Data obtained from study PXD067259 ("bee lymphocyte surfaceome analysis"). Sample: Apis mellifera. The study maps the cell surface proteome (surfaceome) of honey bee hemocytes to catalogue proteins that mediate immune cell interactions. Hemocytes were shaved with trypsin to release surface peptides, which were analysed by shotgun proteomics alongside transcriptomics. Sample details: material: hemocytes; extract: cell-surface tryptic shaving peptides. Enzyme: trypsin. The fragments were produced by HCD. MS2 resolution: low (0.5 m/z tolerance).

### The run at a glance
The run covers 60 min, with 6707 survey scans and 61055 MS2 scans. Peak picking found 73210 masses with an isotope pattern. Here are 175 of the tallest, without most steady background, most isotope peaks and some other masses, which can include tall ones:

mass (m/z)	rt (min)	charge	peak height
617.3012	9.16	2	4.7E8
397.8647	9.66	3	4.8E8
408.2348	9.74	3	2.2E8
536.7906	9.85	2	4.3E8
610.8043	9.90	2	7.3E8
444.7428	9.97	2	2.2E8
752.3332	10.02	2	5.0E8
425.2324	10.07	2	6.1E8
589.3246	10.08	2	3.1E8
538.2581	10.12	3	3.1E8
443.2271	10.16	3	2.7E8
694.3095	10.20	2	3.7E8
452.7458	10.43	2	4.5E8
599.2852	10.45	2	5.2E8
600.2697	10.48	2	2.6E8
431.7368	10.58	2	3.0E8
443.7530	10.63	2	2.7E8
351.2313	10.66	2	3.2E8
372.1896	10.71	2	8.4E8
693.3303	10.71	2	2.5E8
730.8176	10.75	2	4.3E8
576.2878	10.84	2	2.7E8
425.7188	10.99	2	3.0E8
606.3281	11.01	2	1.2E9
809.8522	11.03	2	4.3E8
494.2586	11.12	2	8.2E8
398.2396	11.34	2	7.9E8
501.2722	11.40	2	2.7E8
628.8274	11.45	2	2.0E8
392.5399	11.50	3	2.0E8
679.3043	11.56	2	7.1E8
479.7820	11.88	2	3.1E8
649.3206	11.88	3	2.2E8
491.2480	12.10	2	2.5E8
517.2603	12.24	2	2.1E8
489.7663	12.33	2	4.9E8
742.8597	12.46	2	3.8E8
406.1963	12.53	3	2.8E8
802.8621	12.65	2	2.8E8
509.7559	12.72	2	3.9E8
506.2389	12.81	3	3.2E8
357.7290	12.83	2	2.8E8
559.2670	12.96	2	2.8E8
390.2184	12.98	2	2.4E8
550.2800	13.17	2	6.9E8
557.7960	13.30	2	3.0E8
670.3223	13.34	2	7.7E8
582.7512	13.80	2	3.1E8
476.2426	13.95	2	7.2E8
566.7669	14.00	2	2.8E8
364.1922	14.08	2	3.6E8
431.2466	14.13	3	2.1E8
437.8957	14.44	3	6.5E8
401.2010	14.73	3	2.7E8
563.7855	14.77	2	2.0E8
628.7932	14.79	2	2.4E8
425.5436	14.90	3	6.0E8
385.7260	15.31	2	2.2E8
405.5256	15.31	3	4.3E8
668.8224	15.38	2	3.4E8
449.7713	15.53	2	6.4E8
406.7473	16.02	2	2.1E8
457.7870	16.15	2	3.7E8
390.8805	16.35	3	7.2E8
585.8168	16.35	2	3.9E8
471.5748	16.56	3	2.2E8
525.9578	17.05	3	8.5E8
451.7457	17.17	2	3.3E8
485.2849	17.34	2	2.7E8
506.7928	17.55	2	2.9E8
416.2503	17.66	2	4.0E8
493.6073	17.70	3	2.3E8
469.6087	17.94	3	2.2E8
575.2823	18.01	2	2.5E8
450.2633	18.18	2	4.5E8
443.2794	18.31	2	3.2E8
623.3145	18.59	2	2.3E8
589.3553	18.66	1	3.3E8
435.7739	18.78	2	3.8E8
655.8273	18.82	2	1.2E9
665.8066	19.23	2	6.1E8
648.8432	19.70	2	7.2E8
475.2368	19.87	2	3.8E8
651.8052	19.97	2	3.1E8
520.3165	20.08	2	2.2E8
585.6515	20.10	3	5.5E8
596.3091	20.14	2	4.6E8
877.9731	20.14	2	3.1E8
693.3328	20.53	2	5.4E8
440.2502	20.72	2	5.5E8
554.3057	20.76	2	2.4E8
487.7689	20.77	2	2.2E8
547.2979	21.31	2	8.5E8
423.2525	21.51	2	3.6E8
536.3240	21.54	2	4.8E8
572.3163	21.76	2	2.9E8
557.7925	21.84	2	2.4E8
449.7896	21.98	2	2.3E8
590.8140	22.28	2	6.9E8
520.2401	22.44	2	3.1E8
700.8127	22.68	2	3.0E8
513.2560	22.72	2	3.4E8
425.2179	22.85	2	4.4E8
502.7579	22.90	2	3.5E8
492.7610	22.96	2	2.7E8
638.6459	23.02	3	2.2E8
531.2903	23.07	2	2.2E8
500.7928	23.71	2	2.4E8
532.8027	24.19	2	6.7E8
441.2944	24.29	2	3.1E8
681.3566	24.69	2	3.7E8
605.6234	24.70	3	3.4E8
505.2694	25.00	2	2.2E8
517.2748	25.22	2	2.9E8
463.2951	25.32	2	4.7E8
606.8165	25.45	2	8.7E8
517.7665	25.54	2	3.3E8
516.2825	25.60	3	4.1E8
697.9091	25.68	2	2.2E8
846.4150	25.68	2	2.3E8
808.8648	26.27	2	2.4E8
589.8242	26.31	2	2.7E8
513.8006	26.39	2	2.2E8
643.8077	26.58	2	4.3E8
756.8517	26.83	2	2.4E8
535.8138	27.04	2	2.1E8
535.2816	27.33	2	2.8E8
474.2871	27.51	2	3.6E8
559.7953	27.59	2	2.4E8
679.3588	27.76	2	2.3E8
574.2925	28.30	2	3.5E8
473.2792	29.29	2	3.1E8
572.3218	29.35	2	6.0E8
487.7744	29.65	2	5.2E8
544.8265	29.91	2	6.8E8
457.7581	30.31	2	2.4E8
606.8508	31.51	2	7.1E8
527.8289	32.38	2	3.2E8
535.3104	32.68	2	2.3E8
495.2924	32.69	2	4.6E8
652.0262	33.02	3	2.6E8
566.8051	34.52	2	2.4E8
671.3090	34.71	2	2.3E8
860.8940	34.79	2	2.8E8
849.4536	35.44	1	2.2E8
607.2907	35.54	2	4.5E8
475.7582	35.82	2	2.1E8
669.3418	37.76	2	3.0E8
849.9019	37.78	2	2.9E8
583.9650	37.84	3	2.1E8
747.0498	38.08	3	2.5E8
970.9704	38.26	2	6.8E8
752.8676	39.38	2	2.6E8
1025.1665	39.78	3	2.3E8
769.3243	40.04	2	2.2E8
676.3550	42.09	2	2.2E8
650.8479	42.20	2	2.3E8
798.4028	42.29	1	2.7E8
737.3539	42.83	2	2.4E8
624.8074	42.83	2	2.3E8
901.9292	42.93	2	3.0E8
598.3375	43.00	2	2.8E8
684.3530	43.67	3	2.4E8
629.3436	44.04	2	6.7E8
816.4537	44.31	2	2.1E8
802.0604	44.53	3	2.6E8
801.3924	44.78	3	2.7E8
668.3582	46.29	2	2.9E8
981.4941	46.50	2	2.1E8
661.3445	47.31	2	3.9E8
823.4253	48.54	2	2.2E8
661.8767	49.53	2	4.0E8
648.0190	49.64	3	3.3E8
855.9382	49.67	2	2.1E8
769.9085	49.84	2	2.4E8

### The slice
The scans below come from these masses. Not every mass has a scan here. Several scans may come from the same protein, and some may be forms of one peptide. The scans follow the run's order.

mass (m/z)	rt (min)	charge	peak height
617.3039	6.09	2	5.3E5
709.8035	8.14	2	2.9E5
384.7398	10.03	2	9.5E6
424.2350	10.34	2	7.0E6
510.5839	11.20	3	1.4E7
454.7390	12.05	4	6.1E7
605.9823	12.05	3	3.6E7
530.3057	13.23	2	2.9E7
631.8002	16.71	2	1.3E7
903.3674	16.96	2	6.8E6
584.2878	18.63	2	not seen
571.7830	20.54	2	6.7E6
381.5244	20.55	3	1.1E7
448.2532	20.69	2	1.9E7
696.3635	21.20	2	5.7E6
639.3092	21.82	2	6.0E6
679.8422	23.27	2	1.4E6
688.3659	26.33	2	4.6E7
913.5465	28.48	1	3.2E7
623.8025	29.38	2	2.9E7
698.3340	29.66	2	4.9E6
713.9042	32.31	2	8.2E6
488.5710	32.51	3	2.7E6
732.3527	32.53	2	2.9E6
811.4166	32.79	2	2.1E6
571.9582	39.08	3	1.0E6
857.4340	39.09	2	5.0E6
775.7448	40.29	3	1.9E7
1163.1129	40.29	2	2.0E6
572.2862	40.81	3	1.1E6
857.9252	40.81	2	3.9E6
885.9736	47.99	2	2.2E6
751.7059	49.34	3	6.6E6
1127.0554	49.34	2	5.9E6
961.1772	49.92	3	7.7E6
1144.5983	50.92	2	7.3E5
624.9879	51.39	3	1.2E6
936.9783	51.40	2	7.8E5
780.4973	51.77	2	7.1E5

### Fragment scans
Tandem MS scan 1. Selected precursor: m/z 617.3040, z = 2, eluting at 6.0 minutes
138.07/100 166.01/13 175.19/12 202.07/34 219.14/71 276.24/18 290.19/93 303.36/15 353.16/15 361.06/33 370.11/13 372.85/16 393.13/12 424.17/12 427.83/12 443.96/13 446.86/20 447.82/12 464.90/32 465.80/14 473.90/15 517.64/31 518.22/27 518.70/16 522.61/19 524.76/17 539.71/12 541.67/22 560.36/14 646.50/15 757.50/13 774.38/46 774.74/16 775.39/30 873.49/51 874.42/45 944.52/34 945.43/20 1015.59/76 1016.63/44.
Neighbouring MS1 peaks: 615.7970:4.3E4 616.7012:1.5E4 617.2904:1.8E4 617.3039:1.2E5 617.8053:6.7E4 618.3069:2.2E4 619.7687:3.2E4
Fragment assignments: nothing assigned
Possible identities: unidentified

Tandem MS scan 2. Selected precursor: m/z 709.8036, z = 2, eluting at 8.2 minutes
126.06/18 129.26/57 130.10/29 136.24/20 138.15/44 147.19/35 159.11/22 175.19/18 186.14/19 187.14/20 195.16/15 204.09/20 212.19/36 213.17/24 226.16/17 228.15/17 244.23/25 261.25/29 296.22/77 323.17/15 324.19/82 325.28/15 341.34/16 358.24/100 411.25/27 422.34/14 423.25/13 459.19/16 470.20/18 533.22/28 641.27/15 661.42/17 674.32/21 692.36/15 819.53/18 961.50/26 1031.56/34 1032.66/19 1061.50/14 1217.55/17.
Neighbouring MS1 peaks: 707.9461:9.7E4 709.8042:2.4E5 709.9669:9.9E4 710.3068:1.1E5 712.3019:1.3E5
Fragment assignments: 129.26 [y(1)-H2O+], 147.19 [y(1)+], 159.11 [W immonium], 244.23 [y(2)-NH3+], 261.25 [y(2)+], 296.22 [a(2)+], 324.19 [b(2)+], 358.24 [y(3)+], 411.25 [b(3)+], 422.34 [y(8)-H2O++], 459.19 [y(4)+], 641.27 [y(11)++], 1061.50 [b(9)+]
Possible identities:
1. HWSM(ox)EGESTPNK [99%]

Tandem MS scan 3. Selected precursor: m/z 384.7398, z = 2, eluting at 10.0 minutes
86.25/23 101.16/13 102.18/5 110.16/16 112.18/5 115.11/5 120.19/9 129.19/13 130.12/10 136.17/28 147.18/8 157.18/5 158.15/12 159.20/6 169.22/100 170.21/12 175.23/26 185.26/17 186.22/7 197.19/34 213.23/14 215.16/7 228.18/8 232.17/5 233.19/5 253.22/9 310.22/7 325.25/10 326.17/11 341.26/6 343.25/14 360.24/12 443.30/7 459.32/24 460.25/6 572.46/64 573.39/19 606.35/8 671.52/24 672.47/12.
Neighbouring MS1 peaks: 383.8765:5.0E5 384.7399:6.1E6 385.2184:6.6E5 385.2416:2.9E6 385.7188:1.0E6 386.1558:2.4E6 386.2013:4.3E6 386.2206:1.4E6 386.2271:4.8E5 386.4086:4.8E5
Fragment assignments: 86.25 [L/I immonium], 157.18 [y(1)-H2O+], 158.15 [y(1)-NH3+], 169.22 [a(2)+], 175.23 [y(1)+], 197.19 [b(2)+], 215.16 [y(2)-NH3+], 232.17 [y(2)+], 310.22 [b(3)+], 343.25 [y(3)-NH3+], 360.24 [y(3)+], 459.32 [y(4)+], 460.25 [y(4)+ iso1], 572.46 [y(5)+], 573.39 [y(5)+ iso1], 671.52 [y(6)+], 672.47 [y(6)+ iso1]
Possible identities:
1. PVLVQGR [99%]

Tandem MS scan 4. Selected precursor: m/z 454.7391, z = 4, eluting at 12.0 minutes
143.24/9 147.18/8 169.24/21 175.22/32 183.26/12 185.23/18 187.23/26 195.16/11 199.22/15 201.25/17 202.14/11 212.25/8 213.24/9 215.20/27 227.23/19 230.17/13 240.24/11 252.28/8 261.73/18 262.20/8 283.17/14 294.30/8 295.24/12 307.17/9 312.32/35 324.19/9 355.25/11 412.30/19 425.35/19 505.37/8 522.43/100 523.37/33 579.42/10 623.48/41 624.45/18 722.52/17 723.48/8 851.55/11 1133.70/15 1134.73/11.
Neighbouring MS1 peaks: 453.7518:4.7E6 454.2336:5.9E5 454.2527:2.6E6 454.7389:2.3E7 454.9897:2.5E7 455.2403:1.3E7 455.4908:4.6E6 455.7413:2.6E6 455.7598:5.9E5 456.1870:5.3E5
Fragment assignments: 175.22 [y(1)+], 187.23 [a(2)+], 213.24 [y(3)++], 215.20 [b(2)+], 261.73 [y(4)++], 294.30 [y(2)-H2O+], 295.24 [y(2)-NH3+], 312.32 [y(2)+], 425.35 [y(3)+], 505.37 [y(4)-NH3+], 522.43 [y(4)+], 523.37 [y(4)+ iso1], 623.48 [y(5)+], 624.45 [y(5)+ iso1], 722.52 [y(6)+], 723.48 [y(6)+ iso1], 851.55 [y(7)+], 1133.70 [y(10)+], 1134.73 [y(10)+ iso1]
Possible identities:
1. VDNPEKPGQEVTPIHR [99%]

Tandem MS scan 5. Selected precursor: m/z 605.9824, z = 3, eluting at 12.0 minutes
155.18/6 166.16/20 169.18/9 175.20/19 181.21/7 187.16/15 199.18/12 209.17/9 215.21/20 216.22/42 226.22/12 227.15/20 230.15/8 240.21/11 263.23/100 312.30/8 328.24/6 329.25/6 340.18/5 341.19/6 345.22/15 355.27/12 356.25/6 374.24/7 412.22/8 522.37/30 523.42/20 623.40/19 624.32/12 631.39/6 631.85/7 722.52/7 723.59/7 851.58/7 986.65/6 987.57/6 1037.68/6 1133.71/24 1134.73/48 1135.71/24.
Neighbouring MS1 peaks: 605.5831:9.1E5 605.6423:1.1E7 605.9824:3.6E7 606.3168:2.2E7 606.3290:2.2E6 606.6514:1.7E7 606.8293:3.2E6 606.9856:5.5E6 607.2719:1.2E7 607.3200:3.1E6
The same neutral mass as scan 4, in a different charge state and at about the same time. Shared peaks include scan 4's b(2)+, y(1)+, y(2)+, y(4)+, y(5)+, y(6)+, y(7)+ and y(10)+.
Fragment assignments: 175.20 [y(1)+], 187.16 [a(2)+], 215.21 [b(2)+], 312.30 [y(2)+], 329.25 [b(3)+], 522.37 [y(4)+], 623.40 [y(5)+], 631.39 [y(11)++], 722.52 [y(6)+], 851.58 [y(7)+], 1133.71 [y(10)+]
Possible identities:
1. VDNPEKPGQEVTPIHR [99%]

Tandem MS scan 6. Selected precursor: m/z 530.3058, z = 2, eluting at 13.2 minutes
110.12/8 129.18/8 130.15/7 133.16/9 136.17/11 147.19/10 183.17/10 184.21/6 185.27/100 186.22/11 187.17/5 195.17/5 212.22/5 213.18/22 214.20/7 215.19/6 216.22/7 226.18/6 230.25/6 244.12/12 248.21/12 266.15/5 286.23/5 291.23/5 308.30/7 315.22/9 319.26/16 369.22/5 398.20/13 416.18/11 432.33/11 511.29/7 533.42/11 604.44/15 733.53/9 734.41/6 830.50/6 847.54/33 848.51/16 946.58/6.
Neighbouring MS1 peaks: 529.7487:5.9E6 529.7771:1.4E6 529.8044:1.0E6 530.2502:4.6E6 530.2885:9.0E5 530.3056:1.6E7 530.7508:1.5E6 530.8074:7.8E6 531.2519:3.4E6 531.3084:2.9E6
Fragment assignments: 129.18 [y(1)-H2O+], 147.19 [y(1)+], 185.27 [a(2)+], 195.17 [b(2)-H2O+], 213.18 [b(2)+], 230.25 [y(2)-H2O+], 248.21 [y(2)+], 319.26 [y(3)+], 432.33 [y(4)+], 533.42 [y(5)+], 604.44 [y(6)+], 733.53 [y(7)+], 830.50 [y(8)-NH3+], 847.54 [y(8)+], 848.51 [y(8)+ iso1], 946.58 [y(9)+]
Possible identities:
1. LVNEATLATK [99%]

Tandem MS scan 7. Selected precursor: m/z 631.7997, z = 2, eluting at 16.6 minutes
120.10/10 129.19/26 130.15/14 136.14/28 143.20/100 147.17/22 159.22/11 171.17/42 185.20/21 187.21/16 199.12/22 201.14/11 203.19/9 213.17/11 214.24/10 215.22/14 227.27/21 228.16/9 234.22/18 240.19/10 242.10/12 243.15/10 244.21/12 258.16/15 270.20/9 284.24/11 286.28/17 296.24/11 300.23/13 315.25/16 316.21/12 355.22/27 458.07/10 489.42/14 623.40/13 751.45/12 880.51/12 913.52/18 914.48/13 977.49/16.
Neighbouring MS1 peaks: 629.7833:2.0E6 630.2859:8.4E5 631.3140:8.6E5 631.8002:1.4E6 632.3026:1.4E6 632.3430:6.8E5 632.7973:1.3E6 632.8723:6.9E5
Fragment assignments: 129.19 [y(1)-H2O+], 143.20 [a(2)+], 147.17 [y(1)+], 171.17 [b(2)+], 234.22 [y(2)+], 258.16 [a(3)+], 286.28 [b(3)+], 355.22 [a(4)+], 489.42 [y(8)++], 623.40 [y(5)+], 751.45 [y(6)+], 880.51 [y(7)+], 977.49 [y(8)+]
Possible identities:
1. GIDPEQLM(ox)ESK [99%]

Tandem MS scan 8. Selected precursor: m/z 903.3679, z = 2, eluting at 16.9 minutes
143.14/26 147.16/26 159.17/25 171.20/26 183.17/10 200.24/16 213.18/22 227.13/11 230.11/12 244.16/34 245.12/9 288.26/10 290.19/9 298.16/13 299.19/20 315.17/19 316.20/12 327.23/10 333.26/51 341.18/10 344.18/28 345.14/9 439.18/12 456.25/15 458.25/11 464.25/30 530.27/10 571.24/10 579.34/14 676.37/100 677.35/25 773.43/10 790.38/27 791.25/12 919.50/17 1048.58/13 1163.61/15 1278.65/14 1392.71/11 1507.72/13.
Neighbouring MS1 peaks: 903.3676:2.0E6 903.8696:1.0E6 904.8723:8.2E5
Fragment assignments: 143.14 [a(2)+], 147.16 [y(1)+], 159.17 [W immonium], 171.20 [b(2)+], 299.19 [b(3)+], 315.17 [y(2)-H2O+], 333.26 [y(2)+], 464.25 [y(3)+], 579.34 [y(4)+], 676.37 [y(5)+], 677.35 [y(5)+ iso1], 773.43 [y(6)-NH3+], 790.38 [y(6)+], 791.25 [y(6)+ iso1], 919.50 [y(7)+], 1048.58 [y(8)+], 1163.61 [y(9)+], 1278.65 [y(10)+], 1392.71 [y(11)+], 1507.72 [y(12)+]
Possible identities:
1. VAQDNDDEENPDMWK [99%]

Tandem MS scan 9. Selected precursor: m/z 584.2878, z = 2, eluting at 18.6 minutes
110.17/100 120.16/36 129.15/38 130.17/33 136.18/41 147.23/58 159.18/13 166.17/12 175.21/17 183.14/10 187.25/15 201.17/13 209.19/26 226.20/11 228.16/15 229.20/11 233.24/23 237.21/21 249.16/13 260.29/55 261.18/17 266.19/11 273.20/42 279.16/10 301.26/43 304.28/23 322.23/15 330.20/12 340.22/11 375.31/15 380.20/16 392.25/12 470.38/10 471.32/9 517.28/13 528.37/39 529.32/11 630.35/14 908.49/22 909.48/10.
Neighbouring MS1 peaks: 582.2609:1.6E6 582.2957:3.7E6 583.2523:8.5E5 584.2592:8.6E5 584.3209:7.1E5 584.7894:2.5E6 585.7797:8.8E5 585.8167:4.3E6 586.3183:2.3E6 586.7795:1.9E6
Fragment assignments: 129.15 [y(1)-H2O+], 136.18 [Y immonium], 147.23 [y(1)+], 260.29 [y(2)+], 273.20 [a(2)+], 301.26 [b(2)+], 375.31 [y(3)+], 517.28 [b(4)+], 630.35 [b(5)+], 908.49 [b(7)+], 909.48 [b(7)+ iso1]
Possible identities:
1. HYTDLYDIK [99%]

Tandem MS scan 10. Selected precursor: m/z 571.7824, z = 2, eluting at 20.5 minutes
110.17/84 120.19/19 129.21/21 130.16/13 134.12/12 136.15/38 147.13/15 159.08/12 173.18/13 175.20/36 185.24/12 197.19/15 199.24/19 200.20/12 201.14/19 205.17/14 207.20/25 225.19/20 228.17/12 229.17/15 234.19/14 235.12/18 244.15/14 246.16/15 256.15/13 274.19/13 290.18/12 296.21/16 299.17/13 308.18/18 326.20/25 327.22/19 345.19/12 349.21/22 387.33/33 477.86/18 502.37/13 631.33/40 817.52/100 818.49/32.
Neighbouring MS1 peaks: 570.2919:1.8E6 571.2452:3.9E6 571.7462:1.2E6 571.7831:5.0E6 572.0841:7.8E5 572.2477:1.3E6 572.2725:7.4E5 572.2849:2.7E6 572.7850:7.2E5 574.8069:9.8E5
Fragment assignments: 110.17 [H immonium], 159.08 [W immonium], 175.20 [y(1)+], 256.15 [y(2)-H2O+], 274.19 [y(2)+], 308.18 [b(3)-H2O+], 326.20 [b(3)+], 387.33 [y(3)+], 477.86 [y(7)++], 502.37 [y(4)+], 631.33 [y(5)+], 817.52 [y(6)+], 818.49 [y(6)+ iso1]
Possible identities:
1. TSHWEDLVR [99%]

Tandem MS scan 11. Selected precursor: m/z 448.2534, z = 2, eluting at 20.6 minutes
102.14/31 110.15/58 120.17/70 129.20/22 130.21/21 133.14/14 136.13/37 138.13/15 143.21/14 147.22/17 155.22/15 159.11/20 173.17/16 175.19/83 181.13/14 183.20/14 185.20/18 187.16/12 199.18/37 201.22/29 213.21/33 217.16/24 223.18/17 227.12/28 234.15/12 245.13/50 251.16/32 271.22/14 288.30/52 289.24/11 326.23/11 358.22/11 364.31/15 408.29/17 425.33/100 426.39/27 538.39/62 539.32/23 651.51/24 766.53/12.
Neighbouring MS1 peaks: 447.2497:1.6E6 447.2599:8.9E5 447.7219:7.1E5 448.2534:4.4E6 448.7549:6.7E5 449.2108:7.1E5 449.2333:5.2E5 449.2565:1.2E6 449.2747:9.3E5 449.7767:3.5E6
Fragment assignments: 102.14 [a(1)+], 110.15 [H immonium], 175.19 [y(1)+], 217.16 [a(2)+], 227.12 [b(2)-H2O+], 245.13 [b(2)+], 271.22 [y(2)-NH3+], 288.30 [y(2)+], 326.23 [y(5)++], 358.22 [b(3)+], 408.29 [y(3)-NH3+], 425.33 [y(3)+], 426.39 [y(3)+ iso1], 538.39 [y(4)+], 539.32 [y(4)+ iso1], 651.51 [y(5)+], 766.53 [y(6)+]
Possible identities:
1. EDLLHLR [99%]

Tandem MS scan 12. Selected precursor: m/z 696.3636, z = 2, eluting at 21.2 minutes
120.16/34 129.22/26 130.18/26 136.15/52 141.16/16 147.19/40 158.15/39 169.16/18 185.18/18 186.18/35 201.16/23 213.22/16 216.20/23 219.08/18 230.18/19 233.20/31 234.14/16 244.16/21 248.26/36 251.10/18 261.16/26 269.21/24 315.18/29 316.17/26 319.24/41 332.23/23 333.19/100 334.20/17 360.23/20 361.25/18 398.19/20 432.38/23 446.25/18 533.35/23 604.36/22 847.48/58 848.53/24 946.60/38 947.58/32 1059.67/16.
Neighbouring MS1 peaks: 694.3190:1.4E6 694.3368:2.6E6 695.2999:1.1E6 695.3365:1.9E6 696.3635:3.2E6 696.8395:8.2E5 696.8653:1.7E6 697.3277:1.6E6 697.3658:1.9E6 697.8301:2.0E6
Compared with scan 6, the neutral mass is about 332.12 Da heavier. Recurring here: scan 6's y(1)+, y(2)+, y(3)+, y(4)+, y(5)+, y(6)+, y(8)+ and y(9)+.
Fragment assignments: 129.22 [y(1)-H2O+], 130.18 [y(1)-NH3+], 147.19 [y(1)+], 158.15 [a(2)+], 169.16 [b(2)-NH3+], 186.18 [b(2)+], 230.18 [y(2)-H2O+], 248.26 [y(2)+], 315.18 [b(3)-H2O+], 319.24 [y(3)+], 333.19 [b(3)+], 432.38 [y(4)+], 446.25 [b(4)+], 533.35 [y(5)+], 604.36 [y(6)+], 847.48 [y(8)+], 848.53 [y(8)+ iso1], 946.60 [y(9)+], 1059.67 [y(10)+]
Possible identities:
1. NAM(ox)LVNEATLATK [99%]

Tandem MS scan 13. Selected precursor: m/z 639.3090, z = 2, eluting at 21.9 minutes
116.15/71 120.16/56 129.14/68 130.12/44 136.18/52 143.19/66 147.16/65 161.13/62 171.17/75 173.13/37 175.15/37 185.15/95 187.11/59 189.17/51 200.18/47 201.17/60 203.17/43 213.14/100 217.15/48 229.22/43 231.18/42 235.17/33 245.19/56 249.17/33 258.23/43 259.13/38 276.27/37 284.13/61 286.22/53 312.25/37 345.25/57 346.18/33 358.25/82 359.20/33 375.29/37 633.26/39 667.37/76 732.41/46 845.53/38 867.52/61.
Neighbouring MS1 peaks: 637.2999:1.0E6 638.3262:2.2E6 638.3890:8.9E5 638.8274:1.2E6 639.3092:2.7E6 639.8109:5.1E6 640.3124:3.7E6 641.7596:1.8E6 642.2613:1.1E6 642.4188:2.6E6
Fragment assignments: 129.14 [y(1)-H2O+], 147.16 [y(1)+], 161.13 [a(2)+], 171.17 [b(2)-H2O+], 189.17 [b(2)+], 276.27 [y(2)+], 286.22 [b(3)-H2O+], 375.29 [y(3)+], 633.26 [y(5)+], 732.41 [y(6)+], 845.53 [y(7)+]
Possible identities:
1. STDELVEEVEK [99%]

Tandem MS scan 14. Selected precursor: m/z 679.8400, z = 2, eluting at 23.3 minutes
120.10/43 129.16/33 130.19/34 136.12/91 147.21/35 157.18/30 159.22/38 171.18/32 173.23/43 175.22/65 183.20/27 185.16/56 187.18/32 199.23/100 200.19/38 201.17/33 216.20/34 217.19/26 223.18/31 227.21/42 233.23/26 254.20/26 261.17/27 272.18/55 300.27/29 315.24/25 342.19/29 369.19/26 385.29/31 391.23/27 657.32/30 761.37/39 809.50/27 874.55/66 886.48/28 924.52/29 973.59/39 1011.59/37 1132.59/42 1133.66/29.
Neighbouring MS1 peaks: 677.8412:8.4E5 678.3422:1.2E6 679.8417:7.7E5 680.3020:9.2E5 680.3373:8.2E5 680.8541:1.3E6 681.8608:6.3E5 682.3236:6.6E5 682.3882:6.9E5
Fragment assignments: 157.18 [y(1)-H2O+], 175.22 [y(1)+], 199.23 [a(2)+], 227.21 [b(2)+], 342.19 [b(3)+], 385.29 [y(3)+], 657.32 [y(6)+], 886.48 [y(8)+], 1132.59 [y(10)+], 1133.66 [y(10)+ iso1]
Possible identities:
1. IIDMNDSANPIR [99%]

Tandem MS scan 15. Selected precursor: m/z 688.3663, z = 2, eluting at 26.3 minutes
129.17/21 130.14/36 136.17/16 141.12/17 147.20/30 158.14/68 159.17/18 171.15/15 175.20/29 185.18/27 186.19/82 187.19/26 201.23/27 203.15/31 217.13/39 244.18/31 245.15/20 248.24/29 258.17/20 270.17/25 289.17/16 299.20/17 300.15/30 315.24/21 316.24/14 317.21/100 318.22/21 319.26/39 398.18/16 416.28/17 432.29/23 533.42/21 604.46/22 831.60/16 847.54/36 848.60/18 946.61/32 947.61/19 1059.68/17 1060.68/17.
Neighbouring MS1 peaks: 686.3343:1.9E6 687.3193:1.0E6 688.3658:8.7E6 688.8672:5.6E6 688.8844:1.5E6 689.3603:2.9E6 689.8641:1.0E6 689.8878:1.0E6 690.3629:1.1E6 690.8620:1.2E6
Relative to scan 12, this peptide measures about 15.99 Da lighter. Recurring here: scan 12's y(2)+, y(3)+, y(4)+, y(5)+, y(6)+, y(8)+, y(9)+ and y(10)+. Moved by the same mass: scan 12's b(3)+ to 317.21.
Fragment assignments: 129.17 [y(1)-H2O+], 130.14 [y(1)-NH3+], 147.20 [y(1)+], 158.14 [a(2)+], 186.19 [b(2)+], 248.24 [y(2)+], 289.17 [a(3)+], 299.20 [b(3)-H2O+], 300.15 [b(3)-NH3+], 317.21 [b(3)+], 319.26 [y(3)+], 432.29 [y(4)+], 533.42 [y(5)+], 604.46 [y(6)+], 847.54 [y(8)+], 848.60 [y(8)+ iso1], 946.61 [y(9)+], 947.61 [y(9)+ iso1], 1059.68 [y(10)+]
Possible identities:
1. NAMLVNEATLATK [99%]

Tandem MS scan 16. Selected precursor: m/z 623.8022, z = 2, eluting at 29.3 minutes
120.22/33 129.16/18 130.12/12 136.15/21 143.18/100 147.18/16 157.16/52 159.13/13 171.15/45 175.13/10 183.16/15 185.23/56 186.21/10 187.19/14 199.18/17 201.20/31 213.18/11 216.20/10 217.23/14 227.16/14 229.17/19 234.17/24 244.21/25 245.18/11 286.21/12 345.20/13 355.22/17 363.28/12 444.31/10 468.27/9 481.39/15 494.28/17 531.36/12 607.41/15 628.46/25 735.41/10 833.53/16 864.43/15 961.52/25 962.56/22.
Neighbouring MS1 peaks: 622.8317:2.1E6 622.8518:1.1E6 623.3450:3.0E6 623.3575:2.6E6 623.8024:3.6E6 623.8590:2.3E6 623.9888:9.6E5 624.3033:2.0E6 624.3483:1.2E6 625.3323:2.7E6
Against scan 7, this peptide measures about 16.00 Da lighter. The peaks in common include that scan's b(2)+, b(3)+, y(1)+ and y(2)+. Moved by the same mass, divided by the ion's charge: scan 7's y(5)+ to 607.41, y(6)+ to 735.41, y(7)+ to 864.43, y(8)+ to 961.52, y(8)++ to 481.39.
Fragment assignments: 129.16 [y(1)-H2O+], 143.18 [a(2)+], 147.18 [y(1)+], 171.15 [b(2)+], 216.20 [y(2)-H2O+], 217.23 [y(2)-NH3+], 234.17 [y(2)+], 286.21 [b(3)+], 345.20 [y(3)-H2O+], 355.22 [a(4)+], 363.28 [y(3)+], 481.39 [y(8)++], 494.28 [y(4)+], 607.41 [y(5)+], 735.41 [y(6)+], 864.43 [y(7)+], 961.52 [y(8)+]
Possible identities:
1. GIDPEQLMESK [99%]

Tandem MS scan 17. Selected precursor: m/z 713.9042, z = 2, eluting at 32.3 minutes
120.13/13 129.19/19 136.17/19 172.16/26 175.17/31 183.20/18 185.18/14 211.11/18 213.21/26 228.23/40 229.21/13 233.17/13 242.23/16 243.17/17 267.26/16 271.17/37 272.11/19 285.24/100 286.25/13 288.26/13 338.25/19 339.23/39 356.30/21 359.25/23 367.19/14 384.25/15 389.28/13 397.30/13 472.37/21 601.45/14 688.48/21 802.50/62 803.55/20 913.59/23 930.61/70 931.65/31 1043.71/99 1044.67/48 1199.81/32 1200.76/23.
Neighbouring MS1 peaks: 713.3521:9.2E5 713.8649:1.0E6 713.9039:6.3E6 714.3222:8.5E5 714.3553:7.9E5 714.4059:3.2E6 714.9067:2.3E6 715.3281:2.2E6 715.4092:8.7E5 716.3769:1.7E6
Fragment assignments: 175.17 [y(1)+], 211.11 [b(2)-NH3+], 228.23 [b(2)+], 267.26 [b(3)-H2O+], 285.24 [b(3)+], 288.26 [y(2)+], 356.30 [a(4)+], 359.25 [y(3)+], 367.19 [b(4)-NH3+], 384.25 [b(4)+], 472.37 [y(4)+], 601.45 [y(5)+], 688.48 [y(6)+], 802.50 [y(7)+], 803.55 [y(7)+ iso1], 913.59 [y(8)-NH3+], 930.61 [y(8)+], 931.65 [y(8)+ iso1], 1043.71 [y(9)+], 1044.67 [y(9)+ iso1], 1199.81 [y(11)+], 1200.76 [y(11)+ iso1]
Possible identities:
1. INGVLQNSELALR [99%]

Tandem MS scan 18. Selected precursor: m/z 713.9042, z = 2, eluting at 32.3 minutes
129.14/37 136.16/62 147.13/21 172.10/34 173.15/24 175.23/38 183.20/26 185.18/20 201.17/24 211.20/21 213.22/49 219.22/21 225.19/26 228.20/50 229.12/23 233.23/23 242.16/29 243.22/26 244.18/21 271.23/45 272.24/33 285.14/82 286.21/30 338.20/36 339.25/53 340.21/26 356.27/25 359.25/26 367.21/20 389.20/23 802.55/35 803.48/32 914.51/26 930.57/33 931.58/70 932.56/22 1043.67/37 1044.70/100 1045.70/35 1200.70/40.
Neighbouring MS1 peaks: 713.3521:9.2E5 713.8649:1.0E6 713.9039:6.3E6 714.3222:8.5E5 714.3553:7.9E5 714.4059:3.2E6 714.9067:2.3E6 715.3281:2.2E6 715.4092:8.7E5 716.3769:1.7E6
The same precursor as scan 17 and at about the same time. Shared peaks include that scan's b(2)+, b(3)+, y(1)+, y(3)+, y(7)+, y(8)+ and y(9)+.
Fragment assignments: 175.23 [y(1)+], 211.20 [b(2)-NH3+], 228.20 [b(2)+], 271.23 [y(2)-NH3+], 285.14 [b(3)+], 356.27 [a(4)+], 359.25 [y(3)+], 367.21 [b(4)-NH3+], 802.55 [y(7)+], 930.57 [y(8)+], 1043.67 [y(9)+]
Possible identities:
1. INGVLQNSELALR [99%]

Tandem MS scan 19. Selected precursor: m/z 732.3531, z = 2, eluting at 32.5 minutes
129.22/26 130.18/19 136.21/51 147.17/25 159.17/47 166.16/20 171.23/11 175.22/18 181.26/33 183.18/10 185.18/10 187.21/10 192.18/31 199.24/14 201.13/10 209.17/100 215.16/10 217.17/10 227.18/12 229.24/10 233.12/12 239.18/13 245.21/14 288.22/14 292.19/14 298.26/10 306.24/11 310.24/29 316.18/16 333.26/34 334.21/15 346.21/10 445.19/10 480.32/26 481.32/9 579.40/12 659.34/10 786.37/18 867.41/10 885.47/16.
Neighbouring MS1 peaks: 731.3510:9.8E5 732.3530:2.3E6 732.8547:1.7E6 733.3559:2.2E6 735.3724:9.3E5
Fragment assignments: 129.22 [y(1)-H2O+], 147.17 [y(1)+], 159.17 [W immonium], 181.26 [a(2)+], 209.17 [b(2)+], 292.19 [b(3)-H2O+], 310.24 [b(3)+], 316.18 [y(2)-NH3+], 333.26 [y(2)+], 480.32 [y(3)+], 481.32 [y(3)+ iso1], 579.40 [y(4)+], 659.34 [b(11)++], 786.37 [b(7)+], 867.41 [b(8)-H2O+], 885.47 [b(8)+]
Possible identities:
1. AHTMTEDVVFWK [99%]

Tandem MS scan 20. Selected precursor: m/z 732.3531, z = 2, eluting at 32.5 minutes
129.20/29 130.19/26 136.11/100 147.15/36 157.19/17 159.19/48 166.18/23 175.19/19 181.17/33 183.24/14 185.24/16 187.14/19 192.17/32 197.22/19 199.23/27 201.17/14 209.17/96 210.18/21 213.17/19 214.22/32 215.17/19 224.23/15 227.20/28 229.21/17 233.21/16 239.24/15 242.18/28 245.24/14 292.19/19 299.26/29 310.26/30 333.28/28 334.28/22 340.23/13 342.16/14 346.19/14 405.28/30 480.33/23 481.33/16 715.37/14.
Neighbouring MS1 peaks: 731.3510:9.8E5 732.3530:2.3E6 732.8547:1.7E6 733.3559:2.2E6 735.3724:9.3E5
Same precursor as scan 19 and at about the same time. Recurring here: that scan's b(2)+, b(3)+, y(1)+, y(2)+ and y(3)+.
Fragment assignments: 129.20 [y(1)-H2O+], 147.15 [y(1)+], 159.19 [W immonium], 181.17 [a(2)+], 209.17 [b(2)+], 292.19 [b(3)-H2O+], 310.26 [b(3)+], 333.28 [y(2)+], 480.33 [y(3)+]
Possible identities:
1. AHTMTEDVVFWK [90%]

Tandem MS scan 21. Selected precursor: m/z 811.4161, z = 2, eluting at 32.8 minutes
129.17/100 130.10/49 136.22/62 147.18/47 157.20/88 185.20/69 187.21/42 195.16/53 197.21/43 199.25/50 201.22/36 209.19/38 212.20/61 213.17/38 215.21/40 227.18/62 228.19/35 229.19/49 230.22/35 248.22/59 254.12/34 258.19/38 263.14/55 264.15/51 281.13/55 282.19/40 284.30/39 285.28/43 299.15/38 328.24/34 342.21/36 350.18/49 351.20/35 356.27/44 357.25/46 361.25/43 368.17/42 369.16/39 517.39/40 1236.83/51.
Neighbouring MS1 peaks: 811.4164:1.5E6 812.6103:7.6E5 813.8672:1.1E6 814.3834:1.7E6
Fragment assignments: 129.17 [y(1)-H2O+], 136.22 [Y immonium], 147.18 [y(1)+], 195.16 [b(2)-NH3+], 212.20 [b(2)+], 248.22 [y(2)+], 281.13 [b(3)-H2O+], 299.15 [b(3)+], 361.25 [y(3)+], 368.17 [b(4)-H2O+], 517.39 [y(5)+], 1236.83 [y(11)+]
Possible identities:
1. NPSSPMYTNLGVITK [99%]

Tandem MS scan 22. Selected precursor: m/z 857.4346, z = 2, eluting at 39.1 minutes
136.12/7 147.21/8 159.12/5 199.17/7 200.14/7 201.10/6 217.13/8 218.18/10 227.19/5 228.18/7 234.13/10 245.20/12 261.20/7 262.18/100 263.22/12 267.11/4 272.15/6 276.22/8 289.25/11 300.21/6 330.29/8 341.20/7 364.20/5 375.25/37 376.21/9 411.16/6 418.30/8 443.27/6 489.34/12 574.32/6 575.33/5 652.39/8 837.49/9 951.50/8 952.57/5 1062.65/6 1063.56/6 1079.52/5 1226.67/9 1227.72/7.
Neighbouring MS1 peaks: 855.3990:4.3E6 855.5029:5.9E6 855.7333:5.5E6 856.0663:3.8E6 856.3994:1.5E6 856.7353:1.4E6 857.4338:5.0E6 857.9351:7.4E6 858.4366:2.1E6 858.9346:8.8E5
Fragment assignments: 136.12 [Y immonium], 147.21 [y(1)+], 200.14 [y(2)-H2O+], 218.18 [y(2)+], 234.13 [a(2)+], 245.20 [b(2)-NH3+], 262.18 [b(2)+], 272.15 [y(3)-NH3+], 289.25 [y(3)+], 375.25 [b(3)+], 376.21 [b(3)+ iso1], 418.30 [y(4)+], 489.34 [y(5)+], 652.39 [y(6)+], 837.49 [y(8)+], 951.50 [y(9)+], 952.57 [y(9)+ iso1], 1062.65 [b(9)+], 1079.52 [y(10)+], 1226.67 [y(11)+], 1227.72 [y(11)+ iso1]
Possible identities:
1. FNLLFQNGQYAEAAK [99%]

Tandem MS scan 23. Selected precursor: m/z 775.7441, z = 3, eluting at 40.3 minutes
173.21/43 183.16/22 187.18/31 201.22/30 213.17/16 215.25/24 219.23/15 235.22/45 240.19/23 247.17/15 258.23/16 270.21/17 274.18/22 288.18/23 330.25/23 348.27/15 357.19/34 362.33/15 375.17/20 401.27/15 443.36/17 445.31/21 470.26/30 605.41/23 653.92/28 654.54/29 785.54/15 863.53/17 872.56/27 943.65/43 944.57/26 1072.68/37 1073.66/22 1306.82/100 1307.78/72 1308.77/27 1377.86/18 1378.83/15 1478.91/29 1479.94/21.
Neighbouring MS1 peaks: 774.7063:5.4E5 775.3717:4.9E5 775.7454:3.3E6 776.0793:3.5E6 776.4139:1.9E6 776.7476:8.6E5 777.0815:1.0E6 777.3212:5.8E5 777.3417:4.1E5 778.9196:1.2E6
Fragment assignments: 173.21 [a(2)+], 183.16 [b(2)-H2O+], 201.22 [b(2)+], 240.19 [b(3)-H2O+], 258.23 [b(3)+], 445.31 [y(4)+], 470.26 [b(5)-H2O+], 605.41 [y(12)++], 653.92 [y(13)++], 785.54 [y(8)+], 872.56 [y(9)+], 943.65 [y(10)+], 944.57 [y(10)+ iso1], 1072.68 [y(11)+], 1073.66 [y(11)+ iso1], 1306.82 [y(13)+], 1307.78 [y(13)+ iso1], 1377.86 [y(14)+], 1378.83 [y(14)+ iso1], 1478.91 [y(15)+], 1479.94 [y(15)+ iso1]
Possible identities:
1. ISGETIFVTAPHEASGGIIGVNR [99%]

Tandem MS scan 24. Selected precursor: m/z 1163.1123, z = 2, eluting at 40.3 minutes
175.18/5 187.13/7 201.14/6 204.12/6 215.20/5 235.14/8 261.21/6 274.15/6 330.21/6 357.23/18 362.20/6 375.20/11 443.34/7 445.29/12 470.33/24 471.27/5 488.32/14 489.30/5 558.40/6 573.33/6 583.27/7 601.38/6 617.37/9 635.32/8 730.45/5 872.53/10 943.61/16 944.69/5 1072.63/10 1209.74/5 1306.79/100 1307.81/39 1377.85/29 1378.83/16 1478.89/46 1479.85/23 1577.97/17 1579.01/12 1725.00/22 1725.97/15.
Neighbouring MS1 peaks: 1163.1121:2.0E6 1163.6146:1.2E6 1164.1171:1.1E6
Same neutral mass as scan 23, at another charge and at about the same time. Recurring here: that scan's b(2)+, y(4)+, y(9)+, y(10)+, y(11)+, y(13)+, y(14)+ and y(15)+.
Fragment assignments: 175.18 [y(1)+], 201.14 [b(2)+], 445.29 [y(4)+], 470.33 [b(5)-H2O+], 488.32 [b(5)+], 489.30 [b(5)+ iso1], 558.40 [y(5)+], 573.33 [a(6)+], 583.27 [b(6)-H2O+], 601.38 [b(6)+], 730.45 [b(7)-H2O+], 872.53 [y(9)+], 943.61 [y(10)+], 944.69 [y(10)+ iso1], 1072.63 [y(11)+], 1209.74 [y(12)+], 1306.79 [y(13)+], 1307.81 [y(13)+ iso1], 1377.85 [y(14)+], 1378.83 [y(14)+ iso1], 1478.89 [y(15)+], 1479.85 [y(15)+ iso1], 1577.97 [y(16)+], 1579.01 [y(16)+ iso1], 1725.00 [y(17)+], 1725.97 [y(17)+ iso1]
Possible identities:
1. ISGETIFVTAPHEASGGIIGVNR [99%]

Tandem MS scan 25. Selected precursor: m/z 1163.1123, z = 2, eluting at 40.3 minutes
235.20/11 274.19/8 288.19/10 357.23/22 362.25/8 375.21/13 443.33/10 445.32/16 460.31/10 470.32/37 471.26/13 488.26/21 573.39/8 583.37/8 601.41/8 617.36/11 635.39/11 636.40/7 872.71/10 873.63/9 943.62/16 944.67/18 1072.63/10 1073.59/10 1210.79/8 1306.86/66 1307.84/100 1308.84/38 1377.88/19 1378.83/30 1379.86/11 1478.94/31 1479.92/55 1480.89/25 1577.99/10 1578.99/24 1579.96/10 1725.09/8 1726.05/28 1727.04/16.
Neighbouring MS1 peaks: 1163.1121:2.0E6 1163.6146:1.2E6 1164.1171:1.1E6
The same precursor as scan 24 and at about the same time. Recurring here: that scan's y(9)+, y(10)+, y(11)+, y(13)+, y(14)+, y(15)+, y(16)+ and y(17)+.
Fragment assignments: 445.32 [y(4)+], 460.31 [a(5)+], 470.32 [b(5)-H2O+], 471.26 [b(5)-H2O+ iso1], 488.26 [b(5)+], 573.39 [a(6)+], 583.37 [b(6)-H2O+], 601.41 [b(6)+], 872.71 [y(9)+], 943.62 [y(10)+], 1072.63 [y(11)+], 1306.86 [y(13)+], 1377.88 [y(14)+], 1478.94 [y(15)+], 1577.99 [y(16)+], 1725.09 [y(17)+]
Possible identities:
1. ISGETIFVTAPHEASGGIIGVNR [90%]

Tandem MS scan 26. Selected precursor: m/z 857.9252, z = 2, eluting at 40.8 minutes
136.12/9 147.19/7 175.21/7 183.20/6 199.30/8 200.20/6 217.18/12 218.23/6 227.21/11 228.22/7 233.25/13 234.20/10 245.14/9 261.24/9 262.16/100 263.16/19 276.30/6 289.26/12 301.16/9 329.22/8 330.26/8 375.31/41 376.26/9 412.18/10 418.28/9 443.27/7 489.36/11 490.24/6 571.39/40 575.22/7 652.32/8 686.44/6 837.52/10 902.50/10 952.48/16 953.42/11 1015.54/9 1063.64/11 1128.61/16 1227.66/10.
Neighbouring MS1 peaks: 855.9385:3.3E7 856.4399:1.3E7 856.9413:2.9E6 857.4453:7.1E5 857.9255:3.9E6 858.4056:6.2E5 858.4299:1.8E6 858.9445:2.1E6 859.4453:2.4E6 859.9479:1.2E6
Relative to scan 22, the neutral mass is about 0.98 Da heavier. Recurring here: that scan's b(3)+, y(1)+, y(2)+, y(3)+, y(4)+, y(5)+, y(6)+ and y(8)+.
Fragment assignments: 136.12 [Y immonium], 147.19 [y(1)+], 218.23 [y(2)+], 245.14 [b(2)-NH3+], 262.16 [b(2)+], 289.26 [y(3)+], 375.31 [b(3)+], 376.26 [b(3)+ iso1], 418.28 [y(4)+], 489.36 [y(5)+], 652.32 [y(6)+], 837.52 [y(8)+], 952.48 [y(9)+], 953.42 [y(9)+ iso1], 1063.64 [b(9)+], 1227.66 [y(11)+]
Possible identities:
1. FNLLFQN(deam)GQYAEAAK [98%]

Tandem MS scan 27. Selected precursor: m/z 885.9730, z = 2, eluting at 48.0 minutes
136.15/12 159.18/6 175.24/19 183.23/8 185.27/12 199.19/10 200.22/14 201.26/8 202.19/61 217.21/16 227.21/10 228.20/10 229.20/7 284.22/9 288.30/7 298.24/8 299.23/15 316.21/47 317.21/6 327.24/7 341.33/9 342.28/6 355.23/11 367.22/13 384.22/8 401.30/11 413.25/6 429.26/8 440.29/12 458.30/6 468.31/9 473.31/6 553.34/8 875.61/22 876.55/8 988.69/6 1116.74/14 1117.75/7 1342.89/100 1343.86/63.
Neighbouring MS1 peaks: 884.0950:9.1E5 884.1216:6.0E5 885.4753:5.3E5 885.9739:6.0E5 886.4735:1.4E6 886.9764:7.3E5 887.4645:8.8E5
Fragment assignments: 136.15 [Y immonium], 175.24 [y(1)+], 185.27 [b(2)-NH3+], 202.19 [b(2)+], 288.30 [a(3)+], 298.24 [b(3)-H2O+], 299.23 [b(3)-NH3+], 316.21 [b(3)+], 401.30 [a(4)+], 429.26 [b(4)+], 875.61 [y(7)+], 876.55 [y(7)+ iso1], 988.69 [y(8)+], 1116.74 [y(10)+], 1117.75 [y(10)+ iso1], 1342.89 [y(12)+], 1343.86 [y(12)+ iso1]
Possible identities:
1. SNNIPEGALPVYLLDR [90%]

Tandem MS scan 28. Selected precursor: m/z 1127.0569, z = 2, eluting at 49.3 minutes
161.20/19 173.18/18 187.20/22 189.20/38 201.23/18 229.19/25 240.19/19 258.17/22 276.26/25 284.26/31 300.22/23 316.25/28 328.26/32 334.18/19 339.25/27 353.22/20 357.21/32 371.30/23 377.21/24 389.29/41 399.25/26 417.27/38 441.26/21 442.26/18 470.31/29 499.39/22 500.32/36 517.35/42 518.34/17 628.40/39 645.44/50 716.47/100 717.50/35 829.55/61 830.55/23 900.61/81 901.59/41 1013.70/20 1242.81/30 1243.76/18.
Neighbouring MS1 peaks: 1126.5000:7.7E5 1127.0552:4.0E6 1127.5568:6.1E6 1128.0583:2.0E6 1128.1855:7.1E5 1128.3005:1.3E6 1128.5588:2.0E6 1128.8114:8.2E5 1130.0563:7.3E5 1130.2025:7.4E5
Fragment assignments: 161.20 [a(2)+], 189.20 [b(2)+], 258.17 [y(2)-H2O+], 276.26 [y(2)+], 284.26 [b(3)-H2O+], 371.30 [y(3)-H2O+], 389.29 [y(3)+], 399.25 [b(4)-H2O+], 417.27 [b(4)+], 470.31 [b(5)-H2O+], 499.39 [y(4)-H2O+], 500.32 [y(4)-NH3+], 517.35 [y(4)+], 518.34 [y(4)+ iso1], 628.40 [y(5)-NH3+], 645.44 [y(5)+], 716.47 [y(6)+], 717.50 [y(6)+ iso1], 829.55 [y(7)+], 830.55 [y(7)+ iso1], 900.61 [y(8)+], 901.59 [y(8)+ iso1], 1013.70 [y(9)+], 1242.81 [y(11)+], 1243.76 [y(11)+ iso1]
Possible identities:
1. TSIDAFDNFDNIALAQQLEK [99%]

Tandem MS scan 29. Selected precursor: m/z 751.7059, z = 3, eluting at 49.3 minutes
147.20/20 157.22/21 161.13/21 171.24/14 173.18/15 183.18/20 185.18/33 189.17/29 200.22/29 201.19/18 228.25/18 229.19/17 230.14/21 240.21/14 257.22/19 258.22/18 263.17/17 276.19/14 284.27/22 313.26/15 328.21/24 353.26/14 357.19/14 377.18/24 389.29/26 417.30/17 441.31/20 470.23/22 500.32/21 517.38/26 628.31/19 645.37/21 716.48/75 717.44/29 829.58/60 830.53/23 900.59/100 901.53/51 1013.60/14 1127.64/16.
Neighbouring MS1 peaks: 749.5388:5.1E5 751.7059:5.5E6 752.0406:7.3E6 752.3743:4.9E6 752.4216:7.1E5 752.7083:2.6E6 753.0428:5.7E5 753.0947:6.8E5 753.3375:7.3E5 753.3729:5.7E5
The same neutral mass as scan 28, in a different charge state and at about the same time. Recurring here: that scan's y(2)+, y(3)+, y(4)+, y(5)+, y(6)+, y(7)+, y(8)+ and y(9)+.
Fragment assignments: 147.20 [y(1)+], 161.13 [a(2)+], 171.24 [b(2)-H2O+], 189.17 [b(2)+], 276.19 [y(2)+], 284.27 [b(3)-H2O+], 389.29 [y(3)+], 417.30 [b(4)+], 470.23 [b(5)-H2O+], 500.32 [y(4)-NH3+], 517.38 [y(4)+], 645.37 [y(5)+], 716.48 [y(6)+], 717.44 [y(6)+ iso1], 829.58 [y(7)+], 830.53 [y(7)+ iso1], 900.59 [y(8)+], 901.53 [y(8)+ iso1], 1013.60 [y(9)+], 1127.64 [y(10)+]
Possible identities:
1. TSIDAFDNFDNIALAQQLEK [99%]

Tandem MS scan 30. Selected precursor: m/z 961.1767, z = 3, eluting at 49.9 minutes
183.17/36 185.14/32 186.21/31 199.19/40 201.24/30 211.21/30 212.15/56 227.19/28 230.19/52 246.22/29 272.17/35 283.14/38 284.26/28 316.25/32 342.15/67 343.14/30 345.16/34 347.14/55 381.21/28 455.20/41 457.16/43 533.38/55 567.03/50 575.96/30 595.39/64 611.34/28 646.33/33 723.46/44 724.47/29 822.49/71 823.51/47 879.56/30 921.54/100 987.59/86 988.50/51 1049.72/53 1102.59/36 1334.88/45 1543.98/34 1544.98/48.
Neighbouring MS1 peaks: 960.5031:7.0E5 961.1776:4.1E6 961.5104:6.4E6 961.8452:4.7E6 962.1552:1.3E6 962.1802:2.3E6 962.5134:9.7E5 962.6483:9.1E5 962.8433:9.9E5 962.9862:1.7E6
Fragment assignments: 246.22 [y(2)+], 347.14 [y(3)+], 381.21 [y(7)++], 533.38 [y(5)+], 575.96 [b(10)++], 595.39 [b(5)+], 611.34 [b(11)++], 646.33 [y(6)+], 723.46 [b(6)+], 822.49 [b(7)+], 823.51 [b(7)+ iso1], 921.54 [b(8)+], 987.59 [y(9)+], 988.50 [y(9)+ iso1], 1049.72 [b(9)+], 1102.59 [y(10)+], 1334.88 [b(12)+]
Possible identities:
1. RPLIDQVVQTALSETQDPEDISVTVK [99%]

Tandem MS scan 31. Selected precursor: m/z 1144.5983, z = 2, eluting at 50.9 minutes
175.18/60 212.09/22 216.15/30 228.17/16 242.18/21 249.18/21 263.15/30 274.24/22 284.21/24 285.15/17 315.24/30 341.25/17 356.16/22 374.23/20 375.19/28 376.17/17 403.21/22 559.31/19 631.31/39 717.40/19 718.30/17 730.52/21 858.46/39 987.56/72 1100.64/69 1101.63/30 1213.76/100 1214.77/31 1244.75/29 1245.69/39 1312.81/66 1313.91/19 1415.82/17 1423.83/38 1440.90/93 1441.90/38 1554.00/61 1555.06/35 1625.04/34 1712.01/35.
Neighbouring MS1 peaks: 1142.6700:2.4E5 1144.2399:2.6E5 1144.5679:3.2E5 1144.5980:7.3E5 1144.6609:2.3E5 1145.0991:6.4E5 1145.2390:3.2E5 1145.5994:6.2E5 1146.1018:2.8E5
Fragment assignments: 175.18 [y(1)+], 263.15 [b(2)+], 403.21 [y(3)+], 559.31 [b(5)-H2O+], 631.31 [y(5)+], 717.40 [b(7)-H2O+], 730.52 [y(6)+], 858.46 [y(7)+], 987.56 [y(8)+], 1100.64 [y(9)+], 1101.63 [y(9)+ iso1], 1213.76 [y(10)+], 1214.77 [y(10)+ iso1], 1312.81 [y(11)+], 1313.91 [y(11)+ iso1], 1423.83 [y(12)-NH3+], 1440.90 [y(12)+], 1441.90 [y(12)+ iso1], 1554.00 [y(13)+], 1555.06 [y(13)+ iso1], 1625.04 [y(14)+], 1712.01 [y(15)+]
Possible identities:
1. FDVNTSAIQVLIEQVNNLDR [99%]

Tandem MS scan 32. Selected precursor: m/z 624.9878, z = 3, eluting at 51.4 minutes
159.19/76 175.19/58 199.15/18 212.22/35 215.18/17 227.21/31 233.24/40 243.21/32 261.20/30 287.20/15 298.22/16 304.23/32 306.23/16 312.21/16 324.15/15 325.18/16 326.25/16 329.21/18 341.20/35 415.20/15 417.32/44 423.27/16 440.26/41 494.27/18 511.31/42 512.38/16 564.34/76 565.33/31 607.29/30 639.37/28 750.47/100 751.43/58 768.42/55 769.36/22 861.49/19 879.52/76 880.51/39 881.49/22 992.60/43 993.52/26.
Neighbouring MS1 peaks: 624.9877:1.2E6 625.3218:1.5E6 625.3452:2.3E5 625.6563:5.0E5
Fragment assignments: 159.19 [W immonium], 175.19 [y(1)+], 212.22 [b(2)+], 287.20 [y(2)-NH3+], 304.23 [y(2)+], 324.15 [b(3)-NH3+], 341.20 [b(3)+], 417.32 [y(3)+], 423.27 [b(4)-NH3+], 440.26 [b(4)+], 494.27 [b(5)-NH3+], 511.31 [b(5)+], 512.38 [b(5)+ iso1], 564.34 [y(4)+], 565.33 [y(4)+ iso1], 639.37 [b(6)+], 750.47 [y(5)+], 751.43 [y(5)+ iso1], 768.42 [b(7)+], 769.36 [b(7)+ iso1], 861.49 [y(6)-H2O+], 879.52 [y(6)+], 880.51 [y(6)+ iso1], 992.60 [y(7)+], 993.52 [y(7)+ iso1]
Possible identities:
1. NPEVAQELLEWFLER [99%]

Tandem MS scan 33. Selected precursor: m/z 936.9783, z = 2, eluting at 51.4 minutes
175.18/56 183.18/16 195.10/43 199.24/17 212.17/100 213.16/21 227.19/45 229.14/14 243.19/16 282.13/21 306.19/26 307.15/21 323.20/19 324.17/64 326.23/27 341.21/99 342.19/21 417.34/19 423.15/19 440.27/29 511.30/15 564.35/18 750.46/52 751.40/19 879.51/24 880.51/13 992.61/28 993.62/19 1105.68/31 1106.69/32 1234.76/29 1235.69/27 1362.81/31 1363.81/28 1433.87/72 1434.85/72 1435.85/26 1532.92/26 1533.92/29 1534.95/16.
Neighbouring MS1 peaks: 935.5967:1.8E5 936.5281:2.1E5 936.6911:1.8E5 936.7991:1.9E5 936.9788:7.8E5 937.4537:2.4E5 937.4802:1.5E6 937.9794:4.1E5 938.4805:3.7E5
The same neutral mass as scan 32, in a different charge state and at about the same time. Recurring here: that scan's b(4)+, b(5)+, y(1)+, y(3)+, y(4)+, y(5)+, y(6)+ and y(7)+.
Fragment assignments: 175.18 [y(1)+], 195.10 [b(2)-NH3+], 212.17 [b(2)+], 323.20 [b(3)-H2O+], 324.17 [b(3)-NH3+], 341.21 [b(3)+], 417.34 [y(3)+], 423.15 [b(4)-NH3+], 440.27 [b(4)+], 511.30 [b(5)+], 564.35 [y(4)+], 750.46 [y(5)+], 879.51 [y(6)+], 880.51 [y(6)+ iso1], 992.61 [y(7)+], 993.62 [y(7)+ iso1], 1105.68 [y(8)+], 1234.76 [y(9)+], 1235.69 [y(9)+ iso1], 1362.81 [y(10)+], 1363.81 [y(10)+ iso1], 1433.87 [y(11)+], 1434.85 [y(11)+ iso1], 1532.92 [y(12)+], 1533.92 [y(12)+ iso1]
Possible identities:
1. NPEVAQELLEWFLER [99%]

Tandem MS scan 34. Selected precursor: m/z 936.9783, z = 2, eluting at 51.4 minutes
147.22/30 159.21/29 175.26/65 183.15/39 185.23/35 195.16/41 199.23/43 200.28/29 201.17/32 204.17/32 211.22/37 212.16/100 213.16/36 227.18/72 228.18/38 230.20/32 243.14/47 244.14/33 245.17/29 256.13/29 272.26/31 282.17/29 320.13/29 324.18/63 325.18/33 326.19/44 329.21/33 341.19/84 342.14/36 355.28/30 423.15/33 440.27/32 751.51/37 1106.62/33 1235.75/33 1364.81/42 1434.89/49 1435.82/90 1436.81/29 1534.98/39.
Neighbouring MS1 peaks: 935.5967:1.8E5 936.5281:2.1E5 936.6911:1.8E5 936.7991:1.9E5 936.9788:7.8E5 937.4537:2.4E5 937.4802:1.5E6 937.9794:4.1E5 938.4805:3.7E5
The same precursor as scan 33 and at about the same time. The peaks in common include that scan's b(2)+, b(3)+, b(4)+ and y(1)+.
Fragment assignments: 159.21 [W immonium], 175.26 [y(1)+], 195.16 [b(2)-NH3+], 212.16 [b(2)+], 324.18 [b(3)-NH3+], 341.19 [b(3)+], 423.15 [b(4)-NH3+], 440.27 [b(4)+]
Possible identities:
1. NPEVAQELLEWFLER [90%]

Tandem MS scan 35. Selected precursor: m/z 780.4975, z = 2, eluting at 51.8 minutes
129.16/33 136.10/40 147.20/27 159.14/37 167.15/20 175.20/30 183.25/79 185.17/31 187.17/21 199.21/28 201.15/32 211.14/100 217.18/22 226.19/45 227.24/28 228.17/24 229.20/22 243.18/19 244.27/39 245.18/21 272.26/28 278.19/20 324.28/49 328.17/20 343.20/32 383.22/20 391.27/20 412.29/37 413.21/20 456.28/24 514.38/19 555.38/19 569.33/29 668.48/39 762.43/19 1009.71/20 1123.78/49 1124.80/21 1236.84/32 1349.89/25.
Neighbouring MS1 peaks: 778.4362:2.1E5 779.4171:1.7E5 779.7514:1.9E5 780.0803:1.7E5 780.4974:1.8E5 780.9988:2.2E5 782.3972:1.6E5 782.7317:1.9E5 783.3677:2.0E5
Fragment assignments: 175.20 [y(1)+], 183.25 [a(2)+], 211.14 [b(2)+], 272.26 [y(2)+], 324.28 [b(3)+], 343.20 [y(3)+], 391.27 [y(7)++], 456.28 [y(4)+], 555.38 [y(5)+], 668.48 [y(6)+], 762.43 [b(7)-NH3+], 1009.71 [y(9)+], 1123.78 [y(10)+], 1124.80 [y(10)+ iso1], 1236.84 [y(11)+], 1349.89 [y(12)+]
Possible identities:
1. PLLLNDILLVLAPR [99%]

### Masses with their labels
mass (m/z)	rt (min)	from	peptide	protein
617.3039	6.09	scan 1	unlabelled	-
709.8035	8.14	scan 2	HWSM(ox)EGESTPNK	Clathrin heavy chain (A0A7M7RB98)
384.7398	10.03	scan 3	PVLVQGR	Clathrin heavy chain (A0A7M7RB98)
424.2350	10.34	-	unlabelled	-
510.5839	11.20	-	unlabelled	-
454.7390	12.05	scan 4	VDNPEKPGQEVTPIHR	Small ribosomal subunit protein uS10 (A0A7M7FY84)
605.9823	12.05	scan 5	VDNPEKPGQEVTPIHR	Small ribosomal subunit protein uS10 (A0A7M7FY84)
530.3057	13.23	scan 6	LVNEATLATK	Vesicle-associated membrane protein-associated protein B (A0A7M7R435)
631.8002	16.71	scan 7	GIDPEQLM(ox)ESK	Vesicle-associated membrane protein-associated protein B (A0A7M7R435)
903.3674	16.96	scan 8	VAQDNDDEENPDMWK	Vesicle-associated membrane protein-associated protein B (A0A7M7R435)
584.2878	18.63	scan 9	HYTDLYDIK	Clathrin heavy chain (A0A7M7RB98)
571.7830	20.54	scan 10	TSHWEDLVR	Clathrin heavy chain (A0A7M7RB98)
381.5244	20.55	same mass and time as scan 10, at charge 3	TSHWEDLVR	Clathrin heavy chain (A0A7M7RB98)
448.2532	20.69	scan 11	EDLLHLR	Vesicle-associated membrane protein-associated protein B (A0A7M7R435)
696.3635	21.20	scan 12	NAM(ox)LVNEATLATK	Vesicle-associated membrane protein-associated protein B (A0A7M7R435)
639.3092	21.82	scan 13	STDELVEEVEK	Clathrin heavy chain (A0A7M7RB98)
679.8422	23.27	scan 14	IIDMNDSANPIR	Clathrin heavy chain (A0A7M7RB98)
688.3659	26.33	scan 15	NAMLVNEATLATK	Vesicle-associated membrane protein-associated protein B (A0A7M7R435)
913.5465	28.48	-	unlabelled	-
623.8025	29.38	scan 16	GIDPEQLMESK	Vesicle-associated membrane protein-associated protein B (A0A7M7R435)
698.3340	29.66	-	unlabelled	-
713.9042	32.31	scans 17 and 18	INGVLQNSELALR	Clathrin heavy chain (A0A7M7RB98)
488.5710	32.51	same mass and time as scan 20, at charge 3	AHTMTEDVVFWK	Clathrin heavy chain (A0A7M7RB98)
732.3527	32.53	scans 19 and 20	AHTMTEDVVFWK	Clathrin heavy chain (A0A7M7RB98)
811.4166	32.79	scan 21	NPSSPMYTNLGVITK	Ribosome biogenesis protein NSA2 homolog (A0A7M7GNZ7)
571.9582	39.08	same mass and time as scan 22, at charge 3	FNLLFQNGQYAEAAK	Clathrin heavy chain (A0A7M7RB98)
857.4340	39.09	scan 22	FNLLFQNGQYAEAAK	Clathrin heavy chain (A0A7M7RB98)
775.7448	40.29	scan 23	ISGETIFVTAPHEASGGIIGVNR	Clathrin heavy chain (A0A7M7RB98)
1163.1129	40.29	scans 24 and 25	ISGETIFVTAPHEASGGIIGVNR	Clathrin heavy chain (A0A7M7RB98)
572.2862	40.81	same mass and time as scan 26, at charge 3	FNLLFQN(deam)GQYAEAAK	Clathrin heavy chain (A0A7M7RB98)
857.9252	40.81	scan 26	FNLLFQN(deam)GQYAEAAK	Clathrin heavy chain (A0A7M7RB98)
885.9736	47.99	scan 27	SNNIPEGALPVYLLDR	Ribosome biogenesis protein NSA2 homolog (A0A7M7GNZ7)
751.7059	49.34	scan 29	TSIDAFDNFDNIALAQQLEK	Clathrin heavy chain (A0A7M7RB98)
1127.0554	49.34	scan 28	TSIDAFDNFDNIALAQQLEK	Clathrin heavy chain (A0A7M7RB98)
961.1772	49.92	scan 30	RPLIDQVVQTALSETQDPEDISVTVK	Clathrin heavy chain (A0A7M7RB98)
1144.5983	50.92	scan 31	FDVNTSAIQVLIEQVNNLDR	Clathrin heavy chain (A0A7M7RB98)
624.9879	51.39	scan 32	NPEVAQELLEWFLER	Clathrin heavy chain (A0A7M7RB98)
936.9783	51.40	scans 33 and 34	NPEVAQELLEWFLER	Clathrin heavy chain (A0A7M7RB98)
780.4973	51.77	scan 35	PLLLNDILLVLAPR	Clathrin heavy chain (A0A7M7RB98)

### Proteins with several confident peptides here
- Scans 2, 3, 9, 10, 13, 14, 17, 18, 19, 20, 22, 23, 24, 25, 26, 28, 29, 30, 31, 32, 33, 34 and 35: 15 peptides of Clathrin heavy chain (550716, A0A7M7RB98). These scans cover residues 52-63, 101-112, 129-140, 298-320, 338-350, 368-382, 438-444, 629-637, 841-851, 968-993, 1075-1094, 1147-1155, 1416-1429, 1482-1501 and 1546-1560 of its 1678 residues.
- Scans 6, 7, 8, 11, 12, 15 and 16: 5 peptides of Vesicle-associated membrane protein-associated protein B (409934, A0A7M7R435). These scans cover residues 95-120 and 196-215 of its 249 residues.
- Scans 21 and 27: 2 peptides of Ribosome biogenesis protein NSA2 homolog (107963962, A0A7M7GNZ7). These scans cover residues 77-92 and 201-215 of its 259 residues.